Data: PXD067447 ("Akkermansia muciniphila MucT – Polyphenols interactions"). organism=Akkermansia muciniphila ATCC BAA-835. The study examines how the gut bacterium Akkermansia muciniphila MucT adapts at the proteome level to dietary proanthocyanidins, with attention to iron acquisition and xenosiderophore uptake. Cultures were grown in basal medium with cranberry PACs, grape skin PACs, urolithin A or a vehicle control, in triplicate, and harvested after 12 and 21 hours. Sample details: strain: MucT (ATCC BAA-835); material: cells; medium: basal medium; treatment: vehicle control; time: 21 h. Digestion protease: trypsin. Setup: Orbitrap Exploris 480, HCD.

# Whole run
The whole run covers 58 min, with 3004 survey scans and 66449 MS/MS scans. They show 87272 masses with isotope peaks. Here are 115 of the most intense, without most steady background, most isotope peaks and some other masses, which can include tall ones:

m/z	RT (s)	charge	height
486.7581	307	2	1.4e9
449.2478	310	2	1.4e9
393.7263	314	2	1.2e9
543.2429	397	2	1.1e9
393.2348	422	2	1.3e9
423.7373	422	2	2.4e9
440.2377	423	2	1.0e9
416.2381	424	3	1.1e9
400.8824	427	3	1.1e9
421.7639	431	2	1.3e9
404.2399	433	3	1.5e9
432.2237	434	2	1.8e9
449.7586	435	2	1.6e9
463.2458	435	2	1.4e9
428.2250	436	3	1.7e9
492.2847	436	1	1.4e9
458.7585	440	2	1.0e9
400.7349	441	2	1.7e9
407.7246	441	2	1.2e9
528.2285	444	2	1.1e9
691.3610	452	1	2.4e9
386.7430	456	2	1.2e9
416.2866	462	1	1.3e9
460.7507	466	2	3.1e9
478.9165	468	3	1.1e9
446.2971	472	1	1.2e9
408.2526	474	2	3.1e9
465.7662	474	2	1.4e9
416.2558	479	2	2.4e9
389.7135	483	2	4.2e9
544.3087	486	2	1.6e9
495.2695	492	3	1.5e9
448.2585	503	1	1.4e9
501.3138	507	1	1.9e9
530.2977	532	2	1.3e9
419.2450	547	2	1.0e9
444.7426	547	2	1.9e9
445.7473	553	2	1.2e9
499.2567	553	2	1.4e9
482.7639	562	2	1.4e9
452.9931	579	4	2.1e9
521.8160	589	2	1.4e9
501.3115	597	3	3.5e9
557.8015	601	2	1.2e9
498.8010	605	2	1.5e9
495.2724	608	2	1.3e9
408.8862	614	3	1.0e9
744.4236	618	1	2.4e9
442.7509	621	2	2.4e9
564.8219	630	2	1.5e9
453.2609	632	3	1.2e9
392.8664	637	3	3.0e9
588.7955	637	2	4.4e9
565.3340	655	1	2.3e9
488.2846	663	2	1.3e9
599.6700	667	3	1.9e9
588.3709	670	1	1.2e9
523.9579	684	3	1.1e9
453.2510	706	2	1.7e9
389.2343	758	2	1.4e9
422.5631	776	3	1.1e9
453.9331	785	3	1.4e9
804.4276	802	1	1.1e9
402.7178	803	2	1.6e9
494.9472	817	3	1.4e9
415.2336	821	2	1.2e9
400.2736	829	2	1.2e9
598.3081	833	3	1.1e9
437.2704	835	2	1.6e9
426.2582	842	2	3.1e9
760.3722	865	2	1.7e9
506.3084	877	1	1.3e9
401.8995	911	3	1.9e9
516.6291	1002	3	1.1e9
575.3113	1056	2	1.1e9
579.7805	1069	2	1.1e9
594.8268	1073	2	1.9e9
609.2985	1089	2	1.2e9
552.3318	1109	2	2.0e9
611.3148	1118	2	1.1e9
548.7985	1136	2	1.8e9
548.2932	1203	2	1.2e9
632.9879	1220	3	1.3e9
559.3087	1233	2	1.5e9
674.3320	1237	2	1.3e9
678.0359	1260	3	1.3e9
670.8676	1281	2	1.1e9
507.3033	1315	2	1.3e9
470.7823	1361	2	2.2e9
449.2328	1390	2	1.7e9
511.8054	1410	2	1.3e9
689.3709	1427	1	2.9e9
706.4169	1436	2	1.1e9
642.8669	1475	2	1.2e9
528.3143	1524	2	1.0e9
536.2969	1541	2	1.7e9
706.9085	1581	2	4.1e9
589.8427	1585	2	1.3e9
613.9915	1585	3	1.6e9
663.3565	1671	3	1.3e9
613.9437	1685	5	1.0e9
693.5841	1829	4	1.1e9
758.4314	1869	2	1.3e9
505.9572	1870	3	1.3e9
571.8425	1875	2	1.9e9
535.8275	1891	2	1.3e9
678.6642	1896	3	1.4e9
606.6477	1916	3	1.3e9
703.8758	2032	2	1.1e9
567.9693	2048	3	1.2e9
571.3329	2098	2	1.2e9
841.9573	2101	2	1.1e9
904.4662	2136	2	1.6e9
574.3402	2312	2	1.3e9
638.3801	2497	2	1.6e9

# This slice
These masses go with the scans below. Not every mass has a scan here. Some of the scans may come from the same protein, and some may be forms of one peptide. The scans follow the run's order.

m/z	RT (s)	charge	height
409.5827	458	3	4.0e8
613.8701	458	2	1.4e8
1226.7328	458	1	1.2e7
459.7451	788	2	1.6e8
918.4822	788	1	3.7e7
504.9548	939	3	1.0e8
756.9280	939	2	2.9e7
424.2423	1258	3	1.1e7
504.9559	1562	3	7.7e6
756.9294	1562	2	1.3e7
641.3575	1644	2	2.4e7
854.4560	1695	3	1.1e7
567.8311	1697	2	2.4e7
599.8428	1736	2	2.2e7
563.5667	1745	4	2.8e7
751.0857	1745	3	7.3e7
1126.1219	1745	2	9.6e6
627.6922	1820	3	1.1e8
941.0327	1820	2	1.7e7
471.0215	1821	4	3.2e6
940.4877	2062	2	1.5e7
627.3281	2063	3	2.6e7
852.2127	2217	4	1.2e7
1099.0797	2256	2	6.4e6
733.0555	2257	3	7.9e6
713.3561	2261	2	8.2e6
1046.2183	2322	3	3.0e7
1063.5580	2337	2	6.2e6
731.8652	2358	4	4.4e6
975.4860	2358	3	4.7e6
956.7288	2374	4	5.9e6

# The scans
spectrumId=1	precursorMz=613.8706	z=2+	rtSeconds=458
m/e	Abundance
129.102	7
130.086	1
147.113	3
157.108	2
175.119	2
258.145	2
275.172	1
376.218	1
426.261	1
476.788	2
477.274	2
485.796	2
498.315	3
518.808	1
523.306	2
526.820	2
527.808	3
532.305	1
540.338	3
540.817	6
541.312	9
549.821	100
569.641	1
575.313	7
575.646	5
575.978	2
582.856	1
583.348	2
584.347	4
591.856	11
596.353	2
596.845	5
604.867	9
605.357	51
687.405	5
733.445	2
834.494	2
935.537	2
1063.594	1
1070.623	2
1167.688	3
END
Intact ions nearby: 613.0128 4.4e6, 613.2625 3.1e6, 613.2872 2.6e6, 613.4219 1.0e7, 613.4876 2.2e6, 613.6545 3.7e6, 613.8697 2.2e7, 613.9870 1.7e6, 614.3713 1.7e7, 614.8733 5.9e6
Hits:
1) RLNRPITTQK (confidence 0.99)
Assignments:
129.102: y1-18
130.086: y1-17
147.113: y1
258.145: y2-17
275.172: y2
376.218: y3
426.261: b7^2+
476.788: b8^2+
477.274: y4
523.306: b4-17
526.820: y9-18^2+
532.305: b9-17^2+
540.338: b4
540.817: b9^2+
604.867: parent-18^2+
605.357: parent-17^2+
687.405: y6
733.445: b6-17
834.494: b7-17
935.537: b8-17
1063.594: b9-17
1070.623: y9

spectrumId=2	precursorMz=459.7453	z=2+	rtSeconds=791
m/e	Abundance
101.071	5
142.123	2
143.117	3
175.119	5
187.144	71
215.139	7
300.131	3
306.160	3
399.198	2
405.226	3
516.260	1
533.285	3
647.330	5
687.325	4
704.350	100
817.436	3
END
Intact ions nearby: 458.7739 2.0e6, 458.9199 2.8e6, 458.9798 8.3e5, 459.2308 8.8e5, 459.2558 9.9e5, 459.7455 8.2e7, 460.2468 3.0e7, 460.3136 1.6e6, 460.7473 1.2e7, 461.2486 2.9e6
Hits:
1) TIGNQVMR (confidence 0.99)
Assignments:
101.071: Imm-Q
175.119: y1
187.144: a2
215.139: b2
300.131: int GNQ
306.160: y2
399.198: int GNQV
405.226: y3
516.260: y4-17
533.285: y4
647.330: y5
687.325: y6-17
704.350: y6
817.436: y7

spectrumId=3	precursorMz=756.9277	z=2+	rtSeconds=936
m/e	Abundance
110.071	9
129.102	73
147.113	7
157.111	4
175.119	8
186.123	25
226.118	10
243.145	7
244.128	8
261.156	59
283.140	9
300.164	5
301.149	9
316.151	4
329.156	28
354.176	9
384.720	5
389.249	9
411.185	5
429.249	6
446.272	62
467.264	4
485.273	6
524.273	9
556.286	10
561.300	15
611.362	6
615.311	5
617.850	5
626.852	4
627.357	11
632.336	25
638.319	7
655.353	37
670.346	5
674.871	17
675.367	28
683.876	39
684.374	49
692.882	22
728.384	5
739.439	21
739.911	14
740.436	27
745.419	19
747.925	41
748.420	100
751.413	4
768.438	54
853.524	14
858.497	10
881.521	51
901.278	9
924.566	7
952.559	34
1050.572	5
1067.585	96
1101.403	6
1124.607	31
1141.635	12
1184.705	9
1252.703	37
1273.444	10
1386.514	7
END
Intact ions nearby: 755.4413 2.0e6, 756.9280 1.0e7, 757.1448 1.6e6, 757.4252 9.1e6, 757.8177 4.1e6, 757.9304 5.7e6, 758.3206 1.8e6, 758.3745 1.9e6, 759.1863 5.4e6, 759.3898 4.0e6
Hits:
1) RGDNLVIIADGKNK (confidence 0.99)
Assignments:
129.102: y1-18
147.113: y1
186.123: int GK
243.145: y2-18
244.128: y2-17
261.156: y2
301.149: int DGK
329.156: b3
384.720: b7^2+
389.249: y3
429.249: y4-17
446.272: y4
556.286: b5
561.300: y5
615.311: y6-17
617.850: b12-18^2+
626.852: b12^2+
627.357: a6
632.336: y6
638.319: b6-17
655.353: b6
674.871: b13-18^2+
675.367: b13-17^2+
683.876: b13^2+
684.374: b13^2+ 13C
745.419: y7
747.925: parent-18^2+
748.420: parent-17^2+
751.413: b7-17
768.438: b7
853.524: a8
858.497: y8
881.521: b8
924.566: a9
952.559: b9
1067.585: b10
1124.607: b11
1184.705: y11
1252.703: b12

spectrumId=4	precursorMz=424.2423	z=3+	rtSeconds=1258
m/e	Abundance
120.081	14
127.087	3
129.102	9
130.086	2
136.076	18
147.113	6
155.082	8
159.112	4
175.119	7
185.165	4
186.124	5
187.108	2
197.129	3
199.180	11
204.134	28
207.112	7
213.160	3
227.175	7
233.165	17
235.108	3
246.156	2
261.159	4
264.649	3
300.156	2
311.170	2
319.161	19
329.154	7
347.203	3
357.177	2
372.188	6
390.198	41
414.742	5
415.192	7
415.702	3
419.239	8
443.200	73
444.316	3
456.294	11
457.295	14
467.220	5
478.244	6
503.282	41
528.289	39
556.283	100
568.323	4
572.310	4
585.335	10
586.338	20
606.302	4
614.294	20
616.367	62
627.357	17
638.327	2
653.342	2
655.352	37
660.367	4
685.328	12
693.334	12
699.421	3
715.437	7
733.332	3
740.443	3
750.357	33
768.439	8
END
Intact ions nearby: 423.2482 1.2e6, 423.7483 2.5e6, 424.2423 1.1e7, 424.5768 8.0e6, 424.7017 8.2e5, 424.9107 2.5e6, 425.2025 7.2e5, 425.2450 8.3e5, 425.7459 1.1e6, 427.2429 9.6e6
Compared with scan 3, the neutral mass is about 242.14 Da lighter. Shared peaks include scan 3's b3, b5, b6, b7 and y1. Shifted by that mass: that scan's y4 to 204.134 (y2 here), y5 to 319.161 (y3 here), y6 to 390.198 (y4 here), y7 to 503.282 (y5 here), y8 to 616.367 (y6 here).
Hits:
1) RGDNLVIIADGK (confidence 0.99)
Assignments:
129.102: y1-18
130.086: y1-17
147.113: y1
185.165: int LV-28
186.124: y2-18
187.108: y2-17
199.180: int II-28
204.134: y2
213.160: int LV
227.175: int II
300.156: int IAD
319.161: y3
329.154: b3
357.177: int IADG
372.188: y4-18
390.198: y4
443.200: b4
503.282: y5
528.289: a5
556.283: b5
616.367: y6
627.357: a6
638.327: b6-17
655.352: b6
715.437: y7
740.443: a7
768.439: b7

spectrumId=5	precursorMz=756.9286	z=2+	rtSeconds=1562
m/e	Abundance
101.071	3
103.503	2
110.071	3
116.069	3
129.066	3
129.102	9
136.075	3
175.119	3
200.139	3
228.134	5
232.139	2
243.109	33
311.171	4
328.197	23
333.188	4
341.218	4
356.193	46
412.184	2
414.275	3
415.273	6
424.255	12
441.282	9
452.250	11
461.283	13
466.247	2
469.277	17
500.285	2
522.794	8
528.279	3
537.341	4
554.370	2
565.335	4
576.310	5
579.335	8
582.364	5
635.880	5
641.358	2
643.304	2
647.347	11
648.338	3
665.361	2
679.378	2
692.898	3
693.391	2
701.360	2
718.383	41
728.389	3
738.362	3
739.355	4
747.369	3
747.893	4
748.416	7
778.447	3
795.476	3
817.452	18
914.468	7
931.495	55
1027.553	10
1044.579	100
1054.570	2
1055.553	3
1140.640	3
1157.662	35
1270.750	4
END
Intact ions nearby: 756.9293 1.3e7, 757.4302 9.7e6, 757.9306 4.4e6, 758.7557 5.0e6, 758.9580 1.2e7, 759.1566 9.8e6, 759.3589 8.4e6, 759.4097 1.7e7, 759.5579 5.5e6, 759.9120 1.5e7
Hits:
1) GANLILNVAADKTGR (confidence 0.99)
Assignments:
101.071: a2
129.066: b2
175.119: y1
200.139: int NL-28
228.134: int NL
232.139: y2
243.109: b3
328.197: a4
333.188: y3
341.218: int NLI
356.193: b4
441.282: a5
452.250: b5-17
461.283: y4
466.247: y9^2+
469.277: b5
522.794: y10^2+
554.370: a6
565.335: b6-17
576.310: y5
579.335: y11^2+
582.364: b6
635.880: y12^2+
641.358: b13^2+
647.347: y6
679.378: b7-17
692.898: y13^2+
701.360: y7-17
718.383: y7
748.416: parent-17^2+
778.447: b8-17
795.476: b8
817.452: y8
914.468: y9-17
931.495: y9
1027.553: y10-17
1044.579: y10
1140.640: y11-17
1157.662: y11
1270.750: y12

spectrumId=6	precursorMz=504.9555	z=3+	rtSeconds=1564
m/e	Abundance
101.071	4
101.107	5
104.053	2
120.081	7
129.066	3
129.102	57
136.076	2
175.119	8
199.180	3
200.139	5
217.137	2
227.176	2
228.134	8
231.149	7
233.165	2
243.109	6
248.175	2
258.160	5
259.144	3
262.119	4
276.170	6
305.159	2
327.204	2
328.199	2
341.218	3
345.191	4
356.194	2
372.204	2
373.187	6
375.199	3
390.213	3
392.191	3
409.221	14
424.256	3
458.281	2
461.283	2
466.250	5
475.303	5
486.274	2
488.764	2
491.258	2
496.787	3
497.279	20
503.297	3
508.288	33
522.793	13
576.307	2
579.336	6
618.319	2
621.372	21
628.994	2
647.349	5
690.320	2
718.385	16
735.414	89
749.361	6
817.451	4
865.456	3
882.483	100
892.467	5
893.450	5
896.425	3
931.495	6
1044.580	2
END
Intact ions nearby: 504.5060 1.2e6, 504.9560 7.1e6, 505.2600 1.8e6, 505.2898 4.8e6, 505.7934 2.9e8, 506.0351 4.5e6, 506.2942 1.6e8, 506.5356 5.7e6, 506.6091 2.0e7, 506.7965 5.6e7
Same neutral mass as scan 5, at another charge and at about the same time. Shared peaks include that scan's y6, y7, y8, y9, y9^2+, y10, y10^2+ and y11^2+.
Hits:
1) GANLILNVAADKTGR (confidence 0.99)
Assignments:
101.071: a2
101.107: Imm-K
129.066: b2
175.119: y1
243.109: b3
328.199: a4
356.194: b4
424.256: y12^3+
461.283: y4
466.250: y9^2+
522.793: y10^2+
576.307: y5
579.336: y11^2+
647.349: y6
718.385: y7
817.451: y8
931.495: y9
1044.580: y10
Probably mixed in: KFNIVSFR (2+), giving b2 276.170, b3 390.213, y3 409.221, b4 503.297, y4 508.288, y5 621.372, y6 735.414, y7 882.483

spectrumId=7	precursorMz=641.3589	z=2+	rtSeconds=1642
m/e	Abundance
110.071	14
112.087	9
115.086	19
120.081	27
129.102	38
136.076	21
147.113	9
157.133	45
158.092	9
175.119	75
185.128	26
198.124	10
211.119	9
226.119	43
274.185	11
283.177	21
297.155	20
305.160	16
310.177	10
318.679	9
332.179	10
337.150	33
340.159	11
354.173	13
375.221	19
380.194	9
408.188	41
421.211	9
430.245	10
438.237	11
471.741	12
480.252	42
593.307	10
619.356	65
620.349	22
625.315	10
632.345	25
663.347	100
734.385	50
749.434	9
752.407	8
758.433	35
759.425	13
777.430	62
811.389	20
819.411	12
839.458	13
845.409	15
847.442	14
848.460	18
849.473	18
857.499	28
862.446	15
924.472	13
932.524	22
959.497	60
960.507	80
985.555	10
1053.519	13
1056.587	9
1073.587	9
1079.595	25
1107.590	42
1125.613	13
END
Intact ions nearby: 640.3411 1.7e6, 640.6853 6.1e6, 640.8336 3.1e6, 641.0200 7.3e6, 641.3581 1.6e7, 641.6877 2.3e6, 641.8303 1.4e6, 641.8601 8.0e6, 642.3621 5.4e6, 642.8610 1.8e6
Hits:
1) (pyro)-QPAGAVRPSIFR (confidence 0.90)
Assignments:
112.087: Imm-R-17
120.081: Imm-F
158.092: y1-17
175.119: y1
226.119: int PAG
297.155: int PAGA
305.160: y2-17
332.179: b7^2+
337.150: b4
380.194: a5
408.188: b5
619.356: y5
632.345: parent-18^2+
758.433: y6-17
847.442: b9
857.499: y7-17
985.555: y9-17
1056.587: y10-17
1079.595: a11
1107.590: b11
Probably mixed in: LAPGKFYALPQAPQQYK (3+), giving y1 147.113, b2 185.128, y2 310.177, y3 438.237, y5 663.347, y6 734.385, b7 777.430, b8 848.460, y7 862.446, y8 959.497

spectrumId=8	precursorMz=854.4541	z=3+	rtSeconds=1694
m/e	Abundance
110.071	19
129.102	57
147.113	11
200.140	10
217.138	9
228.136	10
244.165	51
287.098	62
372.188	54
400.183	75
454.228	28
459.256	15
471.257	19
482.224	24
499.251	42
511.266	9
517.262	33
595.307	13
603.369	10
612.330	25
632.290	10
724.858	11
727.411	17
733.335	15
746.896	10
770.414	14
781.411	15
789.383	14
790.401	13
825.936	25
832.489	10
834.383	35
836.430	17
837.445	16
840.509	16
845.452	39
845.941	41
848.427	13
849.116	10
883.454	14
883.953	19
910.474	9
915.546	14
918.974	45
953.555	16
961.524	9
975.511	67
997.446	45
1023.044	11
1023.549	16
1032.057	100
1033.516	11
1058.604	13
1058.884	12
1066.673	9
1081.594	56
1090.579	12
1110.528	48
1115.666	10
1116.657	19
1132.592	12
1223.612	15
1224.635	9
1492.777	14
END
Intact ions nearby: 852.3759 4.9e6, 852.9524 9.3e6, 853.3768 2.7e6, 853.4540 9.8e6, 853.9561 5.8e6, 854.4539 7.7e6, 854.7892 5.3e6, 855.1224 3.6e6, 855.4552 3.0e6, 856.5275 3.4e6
Hits:
1) GDNLVIIADGKNKILYTTDGSEPK (confidence 0.99)
Assignments:
129.102: y1-18
147.113: y1
200.140: int NL-28
228.136: int NL
244.165: y2
287.098: b3
372.188: a4
400.183: b4
471.257: a5
482.224: b5-17
499.251: b5
517.262: y5
595.307: b6-17
612.330: b6
632.290: y6
724.858: y13-17^2+
733.335: y7
825.936: y15^2+
834.383: y8
883.454: y16^2+
883.953: y16^2+ 13C
918.974: y17^2+
975.511: y18^2+
997.446: y9
1023.044: b19^2+
1023.549: y19-17^2+
1032.057: y19^2+
1081.594: y20^2+
1110.528: y10
1223.612: y11

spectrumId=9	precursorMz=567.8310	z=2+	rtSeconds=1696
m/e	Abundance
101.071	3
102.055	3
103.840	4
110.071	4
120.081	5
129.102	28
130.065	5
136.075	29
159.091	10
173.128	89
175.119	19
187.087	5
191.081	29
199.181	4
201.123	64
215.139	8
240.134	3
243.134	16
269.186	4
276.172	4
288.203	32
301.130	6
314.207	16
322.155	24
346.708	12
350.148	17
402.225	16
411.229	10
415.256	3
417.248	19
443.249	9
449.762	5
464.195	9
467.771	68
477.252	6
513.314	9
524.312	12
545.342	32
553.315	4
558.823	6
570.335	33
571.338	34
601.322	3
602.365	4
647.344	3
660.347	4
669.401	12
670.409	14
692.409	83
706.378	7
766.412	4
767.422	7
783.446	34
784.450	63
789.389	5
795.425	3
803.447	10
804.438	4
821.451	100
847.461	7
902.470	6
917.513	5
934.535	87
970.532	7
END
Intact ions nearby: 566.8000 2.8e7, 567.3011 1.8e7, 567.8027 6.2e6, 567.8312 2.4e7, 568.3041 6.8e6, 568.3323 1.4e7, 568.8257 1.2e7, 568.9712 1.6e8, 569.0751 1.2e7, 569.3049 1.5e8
Hits:
1) SLLEFKELR (confidence 0.99)
Assignments:
102.055: Imm-E
120.081: Imm-F
173.128: a2
175.119: y1
201.123: b2
215.139: int LE-28
243.134: int LE
276.172: int FK
288.203: y2
314.207: b3
346.708: y5^2+
402.225: y6-18^2+
411.229: y6^2+
415.256: a4
417.248: y3
443.249: b4
467.771: y7^2+
524.312: y8^2+
545.342: y4
558.823: parent-18^2+
692.409: y5
803.447: y6-18
821.451: y6
847.461: b7
917.513: y7-17
934.535: y7
Probably mixed in: YWNVGPQLR (2+), giving b2 350.148, b3 464.195, y4 513.314, y5 570.335, y6 669.401, y7 783.446

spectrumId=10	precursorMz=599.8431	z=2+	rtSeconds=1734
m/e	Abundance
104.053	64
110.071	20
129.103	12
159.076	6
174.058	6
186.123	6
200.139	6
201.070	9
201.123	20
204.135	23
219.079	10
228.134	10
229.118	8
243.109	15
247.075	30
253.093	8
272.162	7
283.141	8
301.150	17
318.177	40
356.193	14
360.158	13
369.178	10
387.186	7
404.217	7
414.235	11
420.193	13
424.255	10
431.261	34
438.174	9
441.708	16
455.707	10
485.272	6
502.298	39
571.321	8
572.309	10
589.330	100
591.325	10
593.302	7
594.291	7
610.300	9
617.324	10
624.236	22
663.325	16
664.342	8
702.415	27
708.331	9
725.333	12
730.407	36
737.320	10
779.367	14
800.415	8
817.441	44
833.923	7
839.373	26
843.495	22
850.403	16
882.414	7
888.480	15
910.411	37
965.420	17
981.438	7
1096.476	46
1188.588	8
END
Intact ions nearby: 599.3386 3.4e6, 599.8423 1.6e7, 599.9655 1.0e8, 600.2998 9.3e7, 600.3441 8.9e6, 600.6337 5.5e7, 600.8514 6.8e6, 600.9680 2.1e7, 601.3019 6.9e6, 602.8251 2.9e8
Relative to scan 5, the neutral mass is about 314.17 Da lighter. Shared peaks include that scan's b3 and b4. Moved by the same mass: scan 5's y7 to 404.217 (y4 here), y9 to 617.324 (y6 here), y10 to 730.407 (y7 here), y11 to 843.495 (y8 here).
Hits:
1) GANLILNVAADK (confidence 0.90)
Assignments:
129.103: y1-18
243.109: b3
356.193: b4
387.186: y4-17
404.217: y4
485.272: y5-18
591.325: parent-17^2+
617.324: y6
730.407: y7
843.495: y8
Probably mixed in: MDIIHDNAADLSALNGK (3+), giving y2 204.135, b2 247.075, y3 318.177, b3 360.158, y4 431.261, y5 502.298, y6 589.330, b5 610.300, y7 702.415, b6 725.333, y8 817.441, b7 839.373, y9 888.480, b8 910.411, b10 1096.476, y12 1188.588

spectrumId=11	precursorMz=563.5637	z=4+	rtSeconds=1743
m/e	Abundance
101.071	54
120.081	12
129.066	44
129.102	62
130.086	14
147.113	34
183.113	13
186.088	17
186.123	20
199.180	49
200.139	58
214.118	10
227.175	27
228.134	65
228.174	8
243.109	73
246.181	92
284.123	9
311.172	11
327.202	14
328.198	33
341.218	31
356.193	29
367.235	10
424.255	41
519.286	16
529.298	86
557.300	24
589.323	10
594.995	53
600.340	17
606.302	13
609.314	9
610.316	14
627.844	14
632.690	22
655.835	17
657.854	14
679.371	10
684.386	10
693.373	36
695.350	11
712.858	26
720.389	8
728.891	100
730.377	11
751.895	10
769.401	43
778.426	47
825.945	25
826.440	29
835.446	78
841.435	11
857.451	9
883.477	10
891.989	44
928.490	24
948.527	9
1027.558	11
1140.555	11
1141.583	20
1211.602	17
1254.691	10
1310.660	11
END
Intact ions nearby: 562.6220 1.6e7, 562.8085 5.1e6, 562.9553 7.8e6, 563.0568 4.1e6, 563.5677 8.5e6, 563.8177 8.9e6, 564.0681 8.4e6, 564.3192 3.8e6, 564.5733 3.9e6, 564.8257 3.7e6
Compared with scan 6, this peptide measures about 738.38 Da heavier. The peaks in common include scan 6's b2, b3 and b4. Moved by the same mass, divided by the ion's charge: scan 6's y9^2+ to 835.446 (y16^2+ here), y10^2+ to 891.989 (y17^2+ here), y11^2+ to 948.527 (y18^2+ here).
Hits:
1) GANLILNVAADKTGRLDPADVK (confidence 0.99)
Assignments:
101.071: a2
129.066: b2
129.102: y1-18
130.086: y1-17
147.113: y1
186.088: int AN
186.123: int NV-28
199.180: int LI-28
200.139: int NL-28
214.118: int NV
227.175: int LI
228.134: int NL
243.109: b3
246.181: y2
284.123: int DPA
327.202: int LNV
328.198: a4
341.218: int NLI
356.193: b4
519.286: y15^3+
529.298: y5
557.300: y16^3+
594.995: y17^3+
600.340: y11^2+
632.690: y18^3+
657.854: y12^2+
679.371: b7-17
693.373: y13^2+
728.891: y14^2+
778.426: y15^2+
826.440: y16-18^2+
835.446: y16^2+
883.477: y17-17^2+
891.989: y17^2+
948.527: y18^2+

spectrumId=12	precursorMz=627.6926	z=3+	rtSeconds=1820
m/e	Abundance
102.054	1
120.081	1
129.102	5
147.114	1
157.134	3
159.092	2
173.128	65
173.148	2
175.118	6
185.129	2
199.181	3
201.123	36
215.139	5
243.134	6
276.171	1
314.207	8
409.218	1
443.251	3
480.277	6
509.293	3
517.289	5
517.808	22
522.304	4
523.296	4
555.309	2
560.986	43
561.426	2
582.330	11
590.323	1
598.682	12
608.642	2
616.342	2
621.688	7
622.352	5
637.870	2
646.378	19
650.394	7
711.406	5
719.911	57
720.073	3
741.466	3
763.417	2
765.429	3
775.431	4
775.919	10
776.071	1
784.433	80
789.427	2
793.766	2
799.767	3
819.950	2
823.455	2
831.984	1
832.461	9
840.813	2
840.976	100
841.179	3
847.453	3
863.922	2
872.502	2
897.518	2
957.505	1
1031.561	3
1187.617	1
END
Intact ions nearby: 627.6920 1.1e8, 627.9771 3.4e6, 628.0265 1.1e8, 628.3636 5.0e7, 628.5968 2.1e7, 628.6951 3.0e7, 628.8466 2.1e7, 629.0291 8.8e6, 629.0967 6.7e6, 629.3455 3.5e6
Against scan 9, this peptide measures about 746.41 Da heavier. The peaks in common include that scan's b2, b3, b4, b7 and y1. Shifted by that mass, divided by the ion's charge: scan 9's y5^2+ to 719.911 (y11^2+ here), y6^2+ to 784.433 (y12^2+ here), y7^2+ to 840.976 (y13^2+ here), y8^2+ to 897.518 (y14^2+ here).
Hits:
1) SLLEFKELRDKLYAR (confidence 0.99)
Assignments:
102.054: Imm-E
120.081: Imm-F
173.128: a2
175.118: y1
201.123: b2
215.139: int LE-28
243.134: int LE
276.171: int FK
314.207: b3
409.218: y3
443.251: b4
509.293: y8-17^2+
517.808: y8^2+
522.304: y4
560.986: y13^3+
582.330: y9^2+
590.323: b5
598.682: y14^3+
616.342: b10^2+
621.688: parent-18^3+
637.870: y10-17^2+
646.378: y10^2+
650.394: y5
711.406: y11-17^2+
719.911: y11^2+
765.429: y6
775.431: y12-18^2+
775.919: y12-17^2+
784.433: y12^2+
832.461: y13-17^2+
840.976: y13^2+
847.453: b7
897.518: y14^2+

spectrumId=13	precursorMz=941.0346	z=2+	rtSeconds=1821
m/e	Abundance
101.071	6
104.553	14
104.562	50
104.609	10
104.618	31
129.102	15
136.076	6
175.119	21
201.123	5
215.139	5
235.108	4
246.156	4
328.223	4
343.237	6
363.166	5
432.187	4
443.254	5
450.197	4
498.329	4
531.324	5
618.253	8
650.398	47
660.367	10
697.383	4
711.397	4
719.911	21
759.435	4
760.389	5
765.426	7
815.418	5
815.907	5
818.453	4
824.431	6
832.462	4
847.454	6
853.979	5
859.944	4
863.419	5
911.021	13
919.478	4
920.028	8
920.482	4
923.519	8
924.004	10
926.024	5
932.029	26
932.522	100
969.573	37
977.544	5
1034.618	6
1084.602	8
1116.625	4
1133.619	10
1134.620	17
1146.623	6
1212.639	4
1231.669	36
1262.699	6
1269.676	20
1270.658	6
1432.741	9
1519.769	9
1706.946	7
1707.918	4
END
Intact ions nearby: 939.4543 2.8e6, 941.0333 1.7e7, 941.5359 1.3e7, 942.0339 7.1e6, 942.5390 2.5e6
The same neutral mass as scan 12, in a different charge state and at about the same time. The peaks in common include scan 12's b2, b4, b7, y1, y5, y6 and y11^2+.
Hits:
1) SLLEFKELRDKLYAR (confidence 0.99)
Assignments:
136.076: Imm-Y
175.119: y1
201.123: b2
235.108: int YA
246.156: y2
443.254: b4
650.398: y5
711.397: y11-17^2+
719.911: y11^2+
765.426: y6
818.453: b13^2+
832.462: y13-17^2+
847.454: b7
853.979: b14^2+
932.029: parent-18^2+
932.522: parent-17^2+
1034.618: y8
1146.623: y9-17
1231.669: b10
1706.946: b14

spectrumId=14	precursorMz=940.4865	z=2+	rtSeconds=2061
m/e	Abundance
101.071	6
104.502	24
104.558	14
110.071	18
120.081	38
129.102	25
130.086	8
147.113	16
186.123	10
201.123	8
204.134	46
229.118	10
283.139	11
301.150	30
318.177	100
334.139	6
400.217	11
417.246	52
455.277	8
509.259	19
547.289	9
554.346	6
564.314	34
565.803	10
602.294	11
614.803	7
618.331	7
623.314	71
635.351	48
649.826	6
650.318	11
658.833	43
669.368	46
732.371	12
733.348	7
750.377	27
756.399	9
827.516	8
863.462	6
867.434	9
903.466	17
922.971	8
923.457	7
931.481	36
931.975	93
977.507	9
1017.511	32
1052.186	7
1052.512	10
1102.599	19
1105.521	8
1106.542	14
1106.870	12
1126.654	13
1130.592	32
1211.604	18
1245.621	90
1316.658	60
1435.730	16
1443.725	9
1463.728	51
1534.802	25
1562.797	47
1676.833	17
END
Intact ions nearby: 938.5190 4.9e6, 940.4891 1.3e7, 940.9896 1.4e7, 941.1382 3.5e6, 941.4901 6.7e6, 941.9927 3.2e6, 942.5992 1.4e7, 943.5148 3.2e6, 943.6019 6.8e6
Hits:
1) LGQRVDSFNIDAFVNGK (confidence 0.99)
Assignments:
101.071: Imm-Q
120.081: Imm-F
129.102: y1-18
130.086: y1-17
147.113: y1
186.123: y2-18
201.123: int ID-28
204.134: y2
229.118: int ID
301.150: y3-17
318.177: y3
334.139: int DAF
400.217: y4-17
417.246: y4
455.277: b4
509.259: b9^2+
547.289: y5-17
554.346: b5
564.314: y5
565.803: b10^2+
614.803: b11-17^2+
618.331: y6-17
623.314: b11^2+
635.351: y6
649.826: b12-18^2+
650.318: b12-17^2+
658.833: b12^2+
669.368: b6
732.371: b13^2+
733.348: y7-17
750.377: y7
756.399: b7
863.462: y8
867.434: b16^2+
903.466: b8
931.481: parent-18^2+
931.975: parent-17^2+
977.507: y9
1017.511: b9
1102.599: a10
1130.592: b10
1211.604: y11
1245.621: b11
1316.658: b12
1435.730: a13
1463.728: b13
1534.802: a14
1562.797: b14
1676.833: b15

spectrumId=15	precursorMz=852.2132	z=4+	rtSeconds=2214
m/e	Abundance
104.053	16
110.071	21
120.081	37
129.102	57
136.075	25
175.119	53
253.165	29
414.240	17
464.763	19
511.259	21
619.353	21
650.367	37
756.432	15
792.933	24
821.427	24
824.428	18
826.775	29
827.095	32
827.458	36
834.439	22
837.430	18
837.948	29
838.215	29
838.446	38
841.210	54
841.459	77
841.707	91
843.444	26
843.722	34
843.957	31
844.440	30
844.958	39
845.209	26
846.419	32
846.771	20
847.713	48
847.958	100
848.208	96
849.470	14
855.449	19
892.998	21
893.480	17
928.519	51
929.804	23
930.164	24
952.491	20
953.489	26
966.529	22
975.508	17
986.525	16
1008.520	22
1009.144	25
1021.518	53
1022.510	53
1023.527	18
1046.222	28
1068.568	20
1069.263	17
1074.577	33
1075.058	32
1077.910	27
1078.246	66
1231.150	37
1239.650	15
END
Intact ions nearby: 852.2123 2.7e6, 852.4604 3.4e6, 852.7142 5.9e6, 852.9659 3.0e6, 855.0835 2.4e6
Hits:
1) LRITGSQATPCISEFSLFRQPAGAVRPSIFR (confidence 0.90)
Assignments:
120.081: Imm-F
175.119: y1
253.165: b2-17
414.240: b8^2+
464.763: b9^2+
619.353: y5
650.367: y17^3+
756.432: b7
792.933: y14-17^2+
826.775: y22^3+
827.458: b8
837.430: b16-18^2+
846.419: b16^2+
847.713: parent-18^4+
847.958: parent-17^4+
848.208: parent-17^4+ 13C
849.470: y15-17^2+
892.998: y16-17^2+
928.519: b9
966.529: y17-17^2+
1008.520: y28^3+
1046.222: y29^3+
1074.577: y19-17^2+
1077.910: b30^3+
1078.246: b30^3+ 13C
1231.150: b23^2+
1239.650: y22^2+

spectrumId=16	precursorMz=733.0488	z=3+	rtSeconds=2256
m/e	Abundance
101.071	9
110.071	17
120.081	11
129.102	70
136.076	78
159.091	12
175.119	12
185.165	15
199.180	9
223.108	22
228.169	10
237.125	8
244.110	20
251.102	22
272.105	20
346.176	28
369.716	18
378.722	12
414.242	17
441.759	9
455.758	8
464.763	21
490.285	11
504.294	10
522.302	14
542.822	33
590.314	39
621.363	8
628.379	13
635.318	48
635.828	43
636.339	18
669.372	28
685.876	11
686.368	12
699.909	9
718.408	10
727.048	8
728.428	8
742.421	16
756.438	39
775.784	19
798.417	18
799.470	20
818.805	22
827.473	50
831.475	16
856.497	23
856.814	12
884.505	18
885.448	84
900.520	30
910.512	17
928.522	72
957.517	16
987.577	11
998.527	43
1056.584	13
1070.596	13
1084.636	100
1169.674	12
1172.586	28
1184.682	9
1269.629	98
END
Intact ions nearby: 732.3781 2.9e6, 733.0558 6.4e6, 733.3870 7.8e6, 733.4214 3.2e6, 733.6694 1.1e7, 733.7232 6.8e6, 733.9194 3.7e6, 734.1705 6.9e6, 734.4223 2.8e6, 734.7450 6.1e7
Relative to scan 15, this peptide measures about 1208.70 Da lighter. Shared peaks include that scan's b7, b8, b8^2+, b9, b9^2+ and y1.
Hits:
1) LRITGSQATPC(pam)ISEFSLFR (confidence 0.90)
Assignments:
101.071: Imm-Q
120.081: Imm-F
175.119: y1
244.110: int PC(pam)-28
272.105: int PC(pam)
369.716: b7-18^2+
378.722: b7^2+
414.242: b8^2+
455.758: b9-18^2+
464.763: b9^2+
504.294: y4-18
522.302: y4
628.379: b6
635.318: y10^2+
669.372: y5
727.048: parent-18^3+
756.438: b7
798.417: y6
827.473: b8
885.448: y7
910.512: b9-18
928.522: b9
998.527: y8
1172.586: y9
1269.629: y10

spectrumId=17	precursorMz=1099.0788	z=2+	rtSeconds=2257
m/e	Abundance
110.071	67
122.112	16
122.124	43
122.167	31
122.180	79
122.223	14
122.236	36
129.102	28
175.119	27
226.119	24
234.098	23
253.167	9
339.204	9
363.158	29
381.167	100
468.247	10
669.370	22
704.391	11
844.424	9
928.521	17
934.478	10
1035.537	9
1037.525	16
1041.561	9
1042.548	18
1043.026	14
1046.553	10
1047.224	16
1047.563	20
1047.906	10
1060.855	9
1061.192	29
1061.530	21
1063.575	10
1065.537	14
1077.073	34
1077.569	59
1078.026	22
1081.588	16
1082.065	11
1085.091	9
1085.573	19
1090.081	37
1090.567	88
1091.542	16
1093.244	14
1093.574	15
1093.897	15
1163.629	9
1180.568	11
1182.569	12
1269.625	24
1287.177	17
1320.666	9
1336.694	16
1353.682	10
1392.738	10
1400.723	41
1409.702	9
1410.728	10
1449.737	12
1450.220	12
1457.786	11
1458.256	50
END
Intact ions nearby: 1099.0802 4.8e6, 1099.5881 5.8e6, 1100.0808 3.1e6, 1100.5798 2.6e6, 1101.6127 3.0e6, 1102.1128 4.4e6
Hits:
1) LRITGSQATPC(pam)ISEFSLFR (confidence 0.35)
Assignments:
175.119: y1
253.167: b2-17
669.370: y5
928.521: b9
1090.081: parent-18^2+
1090.567: parent-17^2+
1269.625: y10

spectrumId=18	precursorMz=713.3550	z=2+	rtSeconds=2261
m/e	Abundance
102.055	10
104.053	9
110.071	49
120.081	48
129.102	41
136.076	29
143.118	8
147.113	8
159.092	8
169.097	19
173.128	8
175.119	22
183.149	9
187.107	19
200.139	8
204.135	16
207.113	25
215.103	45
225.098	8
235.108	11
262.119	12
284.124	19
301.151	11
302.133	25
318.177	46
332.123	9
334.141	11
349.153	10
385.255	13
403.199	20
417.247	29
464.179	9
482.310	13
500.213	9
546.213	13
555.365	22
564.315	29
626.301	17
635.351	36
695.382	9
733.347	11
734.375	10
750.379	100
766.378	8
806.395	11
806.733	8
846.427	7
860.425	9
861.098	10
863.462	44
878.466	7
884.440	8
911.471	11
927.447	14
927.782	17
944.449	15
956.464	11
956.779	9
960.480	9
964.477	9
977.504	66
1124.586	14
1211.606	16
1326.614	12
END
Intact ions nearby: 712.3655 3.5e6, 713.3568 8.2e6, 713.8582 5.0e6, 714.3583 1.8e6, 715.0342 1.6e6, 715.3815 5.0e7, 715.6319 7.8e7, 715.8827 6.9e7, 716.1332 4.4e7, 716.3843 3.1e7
Compared with scan 14, this peptide measures about 454.26 Da lighter. Shared peaks include scan 14's y3, y4, y5, y6, y7, y8, y9 and y11. Moved by the same mass: scan 14's b6 to 215.103 (b2 here), b7 to 302.133 (b3 here).
Hits:
1) VDSFNIDAFVNGK (confidence 0.99)
Assignments:
120.081: Imm-F
129.102: y1-18
147.113: y1
187.107: a2
204.135: y2
207.113: int SF-28
215.103: b2
235.108: int SF
262.119: int FN
284.124: b3-18
301.151: y3-17
302.133: b3
318.177: y3
334.141: int DAF
349.153: int SFN
417.247: y4
464.179: int DSFN
564.315: y5
635.351: y6
733.347: y7-17
750.379: y7
863.462: y8
960.480: y9-17
977.504: y9
1211.606: y11

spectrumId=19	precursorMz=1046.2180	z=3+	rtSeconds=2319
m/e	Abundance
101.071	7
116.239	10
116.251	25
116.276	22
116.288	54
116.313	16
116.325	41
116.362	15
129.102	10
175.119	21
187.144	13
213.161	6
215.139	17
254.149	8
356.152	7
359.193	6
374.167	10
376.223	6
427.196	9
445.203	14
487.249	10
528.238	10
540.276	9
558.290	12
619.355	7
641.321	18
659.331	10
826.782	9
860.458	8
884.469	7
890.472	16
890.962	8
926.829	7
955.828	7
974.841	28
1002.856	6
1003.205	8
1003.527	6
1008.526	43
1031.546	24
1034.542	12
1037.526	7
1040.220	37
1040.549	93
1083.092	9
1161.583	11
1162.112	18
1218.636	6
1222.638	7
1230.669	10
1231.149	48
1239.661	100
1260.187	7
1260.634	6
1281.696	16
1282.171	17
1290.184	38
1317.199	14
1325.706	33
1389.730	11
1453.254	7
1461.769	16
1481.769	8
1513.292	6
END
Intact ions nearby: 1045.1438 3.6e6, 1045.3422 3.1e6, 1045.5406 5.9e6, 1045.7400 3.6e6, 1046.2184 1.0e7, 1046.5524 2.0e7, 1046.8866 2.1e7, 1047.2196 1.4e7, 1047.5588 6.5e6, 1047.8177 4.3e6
Against scan 15, the neutral mass is about 269.19 Da lighter. Shared peaks include scan 15's y1, y5, y22^2+ and y28^3+. Moved by the same mass: that scan's b7 to 487.249 (b5 here), b9 to 659.331 (b7 here).
Hits:
1) ITGSQATPCISEFSLFRQPAGAVRPSIFR (confidence 0.90)
Assignments:
101.071: Imm-Q
175.119: y1
187.144: a2
215.139: b2
254.149: b3-18
359.193: b4
374.167: int TGSQ
487.249: b5
540.276: b6-18
558.290: b6
619.355: y5
641.321: b7-18
659.331: b7
955.828: y26^3+
974.841: y27^3+
1008.526: y28^3+
1040.220: parent-18^3+
1040.549: parent-17^3+
1083.092: y19^2+
1230.669: y22-18^2+
1231.149: y22-17^2+
1239.661: y22^2+
1281.696: y12-17
1290.184: y23^2+
1317.199: y24-17^2+
1325.706: y24^2+
1389.730: y25^2+
1453.254: y27-17^2+
1461.769: y27^2+
1481.769: b28^2+

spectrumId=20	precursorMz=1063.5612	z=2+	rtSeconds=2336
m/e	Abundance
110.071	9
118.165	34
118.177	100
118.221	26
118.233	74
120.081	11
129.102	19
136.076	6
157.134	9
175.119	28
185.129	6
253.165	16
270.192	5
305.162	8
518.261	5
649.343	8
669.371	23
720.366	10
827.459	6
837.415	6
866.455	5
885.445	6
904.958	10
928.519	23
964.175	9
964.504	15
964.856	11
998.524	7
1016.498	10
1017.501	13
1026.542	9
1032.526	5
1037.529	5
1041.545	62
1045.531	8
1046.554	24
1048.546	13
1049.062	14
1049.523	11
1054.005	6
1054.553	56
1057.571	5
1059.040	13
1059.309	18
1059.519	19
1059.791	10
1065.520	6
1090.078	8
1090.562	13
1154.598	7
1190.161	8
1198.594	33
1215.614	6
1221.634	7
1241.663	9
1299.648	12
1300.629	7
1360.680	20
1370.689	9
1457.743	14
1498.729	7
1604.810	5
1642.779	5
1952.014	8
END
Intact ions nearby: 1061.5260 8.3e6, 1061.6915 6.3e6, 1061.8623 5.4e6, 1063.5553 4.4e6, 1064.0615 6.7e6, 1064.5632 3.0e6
Compared with scan 16, the neutral mass is about 71.02 Da lighter. Recurring here: scan 16's b8, b9, y1, y5, y7 and y8. Shifted by that mass: scan 16's y10 to 1198.594.
Hits:
1) LRITGSQATPCISEFSLFR (confidence 0.99)
Assignments:
120.081: Imm-F
175.119: y1
253.165: b2-17
270.192: b2
305.162: y2-17
669.371: y5
720.366: b14-18^2+
827.459: b8
837.415: b16-18^2+
885.445: y7
928.519: b9
998.524: y8
1054.553: parent-18^2+
1198.594: y10
1241.663: b12
1299.648: y11
1370.689: y12
1457.743: b14
1498.729: y13
1604.810: b15
1642.779: y15
1952.014: b18

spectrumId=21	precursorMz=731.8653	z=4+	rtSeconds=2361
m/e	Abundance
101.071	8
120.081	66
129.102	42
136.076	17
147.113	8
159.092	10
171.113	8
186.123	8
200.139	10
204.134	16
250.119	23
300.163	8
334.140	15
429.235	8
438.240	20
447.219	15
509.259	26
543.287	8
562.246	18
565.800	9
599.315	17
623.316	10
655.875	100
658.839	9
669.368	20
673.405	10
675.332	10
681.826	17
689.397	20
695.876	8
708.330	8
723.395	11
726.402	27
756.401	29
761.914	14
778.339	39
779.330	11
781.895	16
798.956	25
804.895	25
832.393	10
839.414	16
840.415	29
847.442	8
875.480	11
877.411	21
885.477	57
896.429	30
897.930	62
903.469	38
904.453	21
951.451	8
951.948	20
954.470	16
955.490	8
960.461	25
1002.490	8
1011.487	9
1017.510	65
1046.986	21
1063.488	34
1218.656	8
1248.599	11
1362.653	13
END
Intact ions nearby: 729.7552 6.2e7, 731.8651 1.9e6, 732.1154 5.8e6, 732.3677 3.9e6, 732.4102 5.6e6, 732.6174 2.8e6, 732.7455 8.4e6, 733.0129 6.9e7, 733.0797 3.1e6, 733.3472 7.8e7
Compared with scan 14, this peptide measures about 1044.47 Da heavier. Shared peaks include that scan's b8, b9, b9^2+, b10^2+, b11^2+, b12^2+, y1 and y2. Shifted by that mass: scan 14's y3 to 1362.653 (y12 here).
Hits:
1) LGQRVDSFNIDAFVNGKWVCIDNEGK (confidence 0.99)
Assignments:
101.071: Imm-Q
120.081: Imm-F
129.102: y1-18
147.113: y1
159.092: Imm-W
171.113: b2
186.123: y2-18
204.134: y2
334.140: int DAF
447.219: y4
509.259: b9^2+
562.246: y5
565.800: b10^2+
623.316: b11^2+
658.839: b12^2+
669.368: b6
675.332: y6
681.826: y12^2+
756.401: b7
778.339: y7
781.895: b14^2+
804.895: y14^2+
840.415: y15^2+
877.411: y8
897.930: y16^2+
903.469: b8
954.470: y17^2+
1002.490: y18-18^2+
1011.487: y18^2+
1017.510: b9
1063.488: y9
1248.599: y11
1362.653: y12

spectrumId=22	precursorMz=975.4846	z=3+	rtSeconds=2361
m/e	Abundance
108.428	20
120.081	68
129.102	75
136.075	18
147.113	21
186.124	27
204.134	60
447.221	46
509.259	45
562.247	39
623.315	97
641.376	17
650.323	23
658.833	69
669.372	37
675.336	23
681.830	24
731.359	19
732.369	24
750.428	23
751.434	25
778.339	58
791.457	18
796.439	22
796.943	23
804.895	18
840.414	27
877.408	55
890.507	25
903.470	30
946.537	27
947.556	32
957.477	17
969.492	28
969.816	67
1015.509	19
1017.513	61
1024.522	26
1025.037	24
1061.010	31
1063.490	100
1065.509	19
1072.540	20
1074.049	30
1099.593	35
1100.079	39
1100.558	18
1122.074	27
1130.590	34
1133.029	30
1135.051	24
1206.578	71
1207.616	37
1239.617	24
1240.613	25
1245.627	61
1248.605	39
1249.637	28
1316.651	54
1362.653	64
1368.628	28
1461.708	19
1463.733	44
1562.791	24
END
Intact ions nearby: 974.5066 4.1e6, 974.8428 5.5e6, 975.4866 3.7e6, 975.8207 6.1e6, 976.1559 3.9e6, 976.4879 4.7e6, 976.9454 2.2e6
The same neutral mass as scan 21, in a different charge state and at about the same time. The peaks in common include that scan's y7, y8, y9, y11, y12, y12^2+, y14^2+ and y15^2+.
Hits:
1) LGQRVDSFNIDAFVNGKWVCIDNEGK (confidence 0.99)
Assignments:
120.081: Imm-F
129.102: y1-18
147.113: y1
186.124: y2-18
204.134: y2
447.221: y4
509.259: b9^2+
562.247: y5
623.315: b11^2+
641.376: a6
650.323: b12-17^2+
658.833: b12^2+
669.372: b6
675.336: y6
681.830: y12^2+
731.359: y13^2+
732.369: b13^2+
778.339: y7
804.895: y14^2+
840.414: y15^2+
877.408: y8
903.470: b8
969.816: parent-17^3+
1015.509: b18-18^2+
1017.513: b9
1024.522: b18^2+
1063.490: y9
1074.049: b19^2+
1130.590: b10
1239.617: b22^2+
1245.627: b11
1248.605: y11
1316.651: b12
1362.653: y12
1461.708: y13
1463.733: b13
1562.791: b14

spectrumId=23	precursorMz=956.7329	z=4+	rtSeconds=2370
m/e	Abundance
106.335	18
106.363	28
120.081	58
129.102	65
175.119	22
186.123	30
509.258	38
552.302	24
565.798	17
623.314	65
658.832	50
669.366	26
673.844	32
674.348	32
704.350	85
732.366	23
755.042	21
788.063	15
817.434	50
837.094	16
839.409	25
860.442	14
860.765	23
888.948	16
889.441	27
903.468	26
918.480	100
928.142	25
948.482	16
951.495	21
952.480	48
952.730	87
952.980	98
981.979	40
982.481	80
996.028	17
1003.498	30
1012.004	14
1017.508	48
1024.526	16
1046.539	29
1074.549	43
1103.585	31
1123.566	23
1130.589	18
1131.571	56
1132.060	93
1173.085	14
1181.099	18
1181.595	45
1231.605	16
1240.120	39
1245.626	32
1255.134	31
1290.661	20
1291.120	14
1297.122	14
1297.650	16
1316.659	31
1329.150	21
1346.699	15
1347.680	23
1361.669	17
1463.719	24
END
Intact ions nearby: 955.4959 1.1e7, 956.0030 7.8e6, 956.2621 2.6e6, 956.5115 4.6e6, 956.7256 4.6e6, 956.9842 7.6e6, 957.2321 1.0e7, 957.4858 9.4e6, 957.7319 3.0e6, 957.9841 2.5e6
Relative to scan 21, the neutral mass is about 899.47 Da heavier. Recurring here: that scan's b6, b8, b9, b9^2+, b10^2+, b11^2+ and b12^2+. Shifted by that mass, divided by the ion's charge: that scan's y2 to 1103.585 (y10 here), y4 to 1346.699 (y12 here), y12^2+ to 1131.571 (y20^2+ here).
Hits:
1) LGQRVDSFNIDAFVNGKWVCIDNEGKTIGNQVMR (confidence 0.99)
Assignments:
120.081: Imm-F
175.119: y1
186.123: int GK
509.258: b9^2+
552.302: y10^2+
565.798: b10^2+
623.314: b11^2+
658.832: b12^2+
669.366: b6
673.844: y12^2+
674.348: y12^2+ 13C
704.350: y6
732.366: b13^2+
817.434: y7
839.409: y15^2+
860.442: y23^3+
888.948: y16^2+
903.468: b8
918.480: y8
952.480: parent-17^4+
952.730: parent-17^4+ 13C
952.980: parent-17^4+ 13C2
981.979: y17^2+
982.481: y17^2+ 13C
1017.508: b9
1024.526: b18^2+
1074.549: y19^2+
1103.585: y10
1130.589: b10
1131.571: y20^2+
1173.085: b21-18^2+
1181.099: y21^2+
1181.595: y21^2+ 13C
1245.626: b11
1316.659: b12
1346.699: y12
1463.719: b13

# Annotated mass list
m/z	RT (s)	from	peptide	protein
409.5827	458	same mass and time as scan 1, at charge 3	RLNRPITTQK	alpha-L-fucosidase (B2UNB9)
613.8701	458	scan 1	RLNRPITTQK	alpha-L-fucosidase (B2UNB9)
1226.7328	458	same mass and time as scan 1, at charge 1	RLNRPITTQK	alpha-L-fucosidase (B2UNB9)
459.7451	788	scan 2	TIGNQVMR	alpha-L-fucosidase (B2UNB9)
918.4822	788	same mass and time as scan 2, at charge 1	TIGNQVMR	alpha-L-fucosidase (B2UNB9)
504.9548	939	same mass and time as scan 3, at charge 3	RGDNLVIIADGKNK	alpha-L-fucosidase (B2UNB9)
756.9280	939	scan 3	RGDNLVIIADGKNK	alpha-L-fucosidase (B2UNB9)
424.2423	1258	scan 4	RGDNLVIIADGK	alpha-L-fucosidase (B2UNB9)
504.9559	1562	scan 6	GANLILNVAADKTGR	alpha-L-fucosidase (B2UNB9)
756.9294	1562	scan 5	GANLILNVAADKTGR	alpha-L-fucosidase (B2UNB9)
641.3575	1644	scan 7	(pyro)-QPAGAVRPSIFR	alpha-L-fucosidase (B2UNB9)
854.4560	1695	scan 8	GDNLVIIADGKNKILYTTDGSEPK	alpha-L-fucosidase (B2UNB9)
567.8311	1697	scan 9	SLLEFKELR	alpha-L-fucosidase (B2UNB9)
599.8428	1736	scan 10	GANLILNVAADK	alpha-L-fucosidase (B2UNB9)
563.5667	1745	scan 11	GANLILNVAADKTGRLDPADVK	alpha-L-fucosidase (B2UNB9)
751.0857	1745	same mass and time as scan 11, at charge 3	GANLILNVAADKTGRLDPADVK	alpha-L-fucosidase (B2UNB9)
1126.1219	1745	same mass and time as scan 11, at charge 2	GANLILNVAADKTGRLDPADVK	alpha-L-fucosidase (B2UNB9)
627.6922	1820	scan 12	SLLEFKELRDKLYAR	alpha-L-fucosidase (B2UNB9)
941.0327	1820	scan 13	SLLEFKELRDKLYAR	alpha-L-fucosidase (B2UNB9)
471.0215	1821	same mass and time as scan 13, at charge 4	SLLEFKELRDKLYAR	alpha-L-fucosidase (B2UNB9)
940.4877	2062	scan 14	LGQRVDSFNIDAFVNGK	alpha-L-fucosidase (B2UNB9)
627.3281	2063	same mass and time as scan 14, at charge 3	LGQRVDSFNIDAFVNGK	alpha-L-fucosidase (B2UNB9)
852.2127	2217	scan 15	LRITGSQATPCISEFSLFRQPAGAVRPSIFR	alpha-L-fucosidase (B2UNB9)
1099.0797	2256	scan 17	LRITGSQATPC(pam)ISEFSLFR (only a guess)	alpha-L-fucosidase (B2UNB9), if the peptide is right
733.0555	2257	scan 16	LRITGSQATPC(pam)ISEFSLFR	alpha-L-fucosidase (B2UNB9)
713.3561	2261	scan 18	VDSFNIDAFVNGK	alpha-L-fucosidase (B2UNB9)
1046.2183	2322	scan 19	ITGSQATPCISEFSLFRQPAGAVRPSIFR	alpha-L-fucosidase (B2UNB9)
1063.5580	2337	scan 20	LRITGSQATPCISEFSLFR	alpha-L-fucosidase (B2UNB9)
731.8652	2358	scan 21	LGQRVDSFNIDAFVNGKWVCIDNEGK	alpha-L-fucosidase (B2UNB9)
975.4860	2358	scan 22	LGQRVDSFNIDAFVNGKWVCIDNEGK	alpha-L-fucosidase (B2UNB9)
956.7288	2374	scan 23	LGQRVDSFNIDAFVNGKWVCIDNEGKTIGNQVMR	alpha-L-fucosidase (B2UNB9)

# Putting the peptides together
- Scans 1, 2, 3, 4, 5, 6, 7, 8, 9, 10, 11, 12, 13, 14, 15, 16, 18, 19, 20, 21, 22 and 23: 18 peptides of alpha-L-fucosidase (Amuc_0392, B2UNB9). These scans cover residues 330-366, 432-475 and 478-533 of its 709 residues. Scan 17 may belong here too.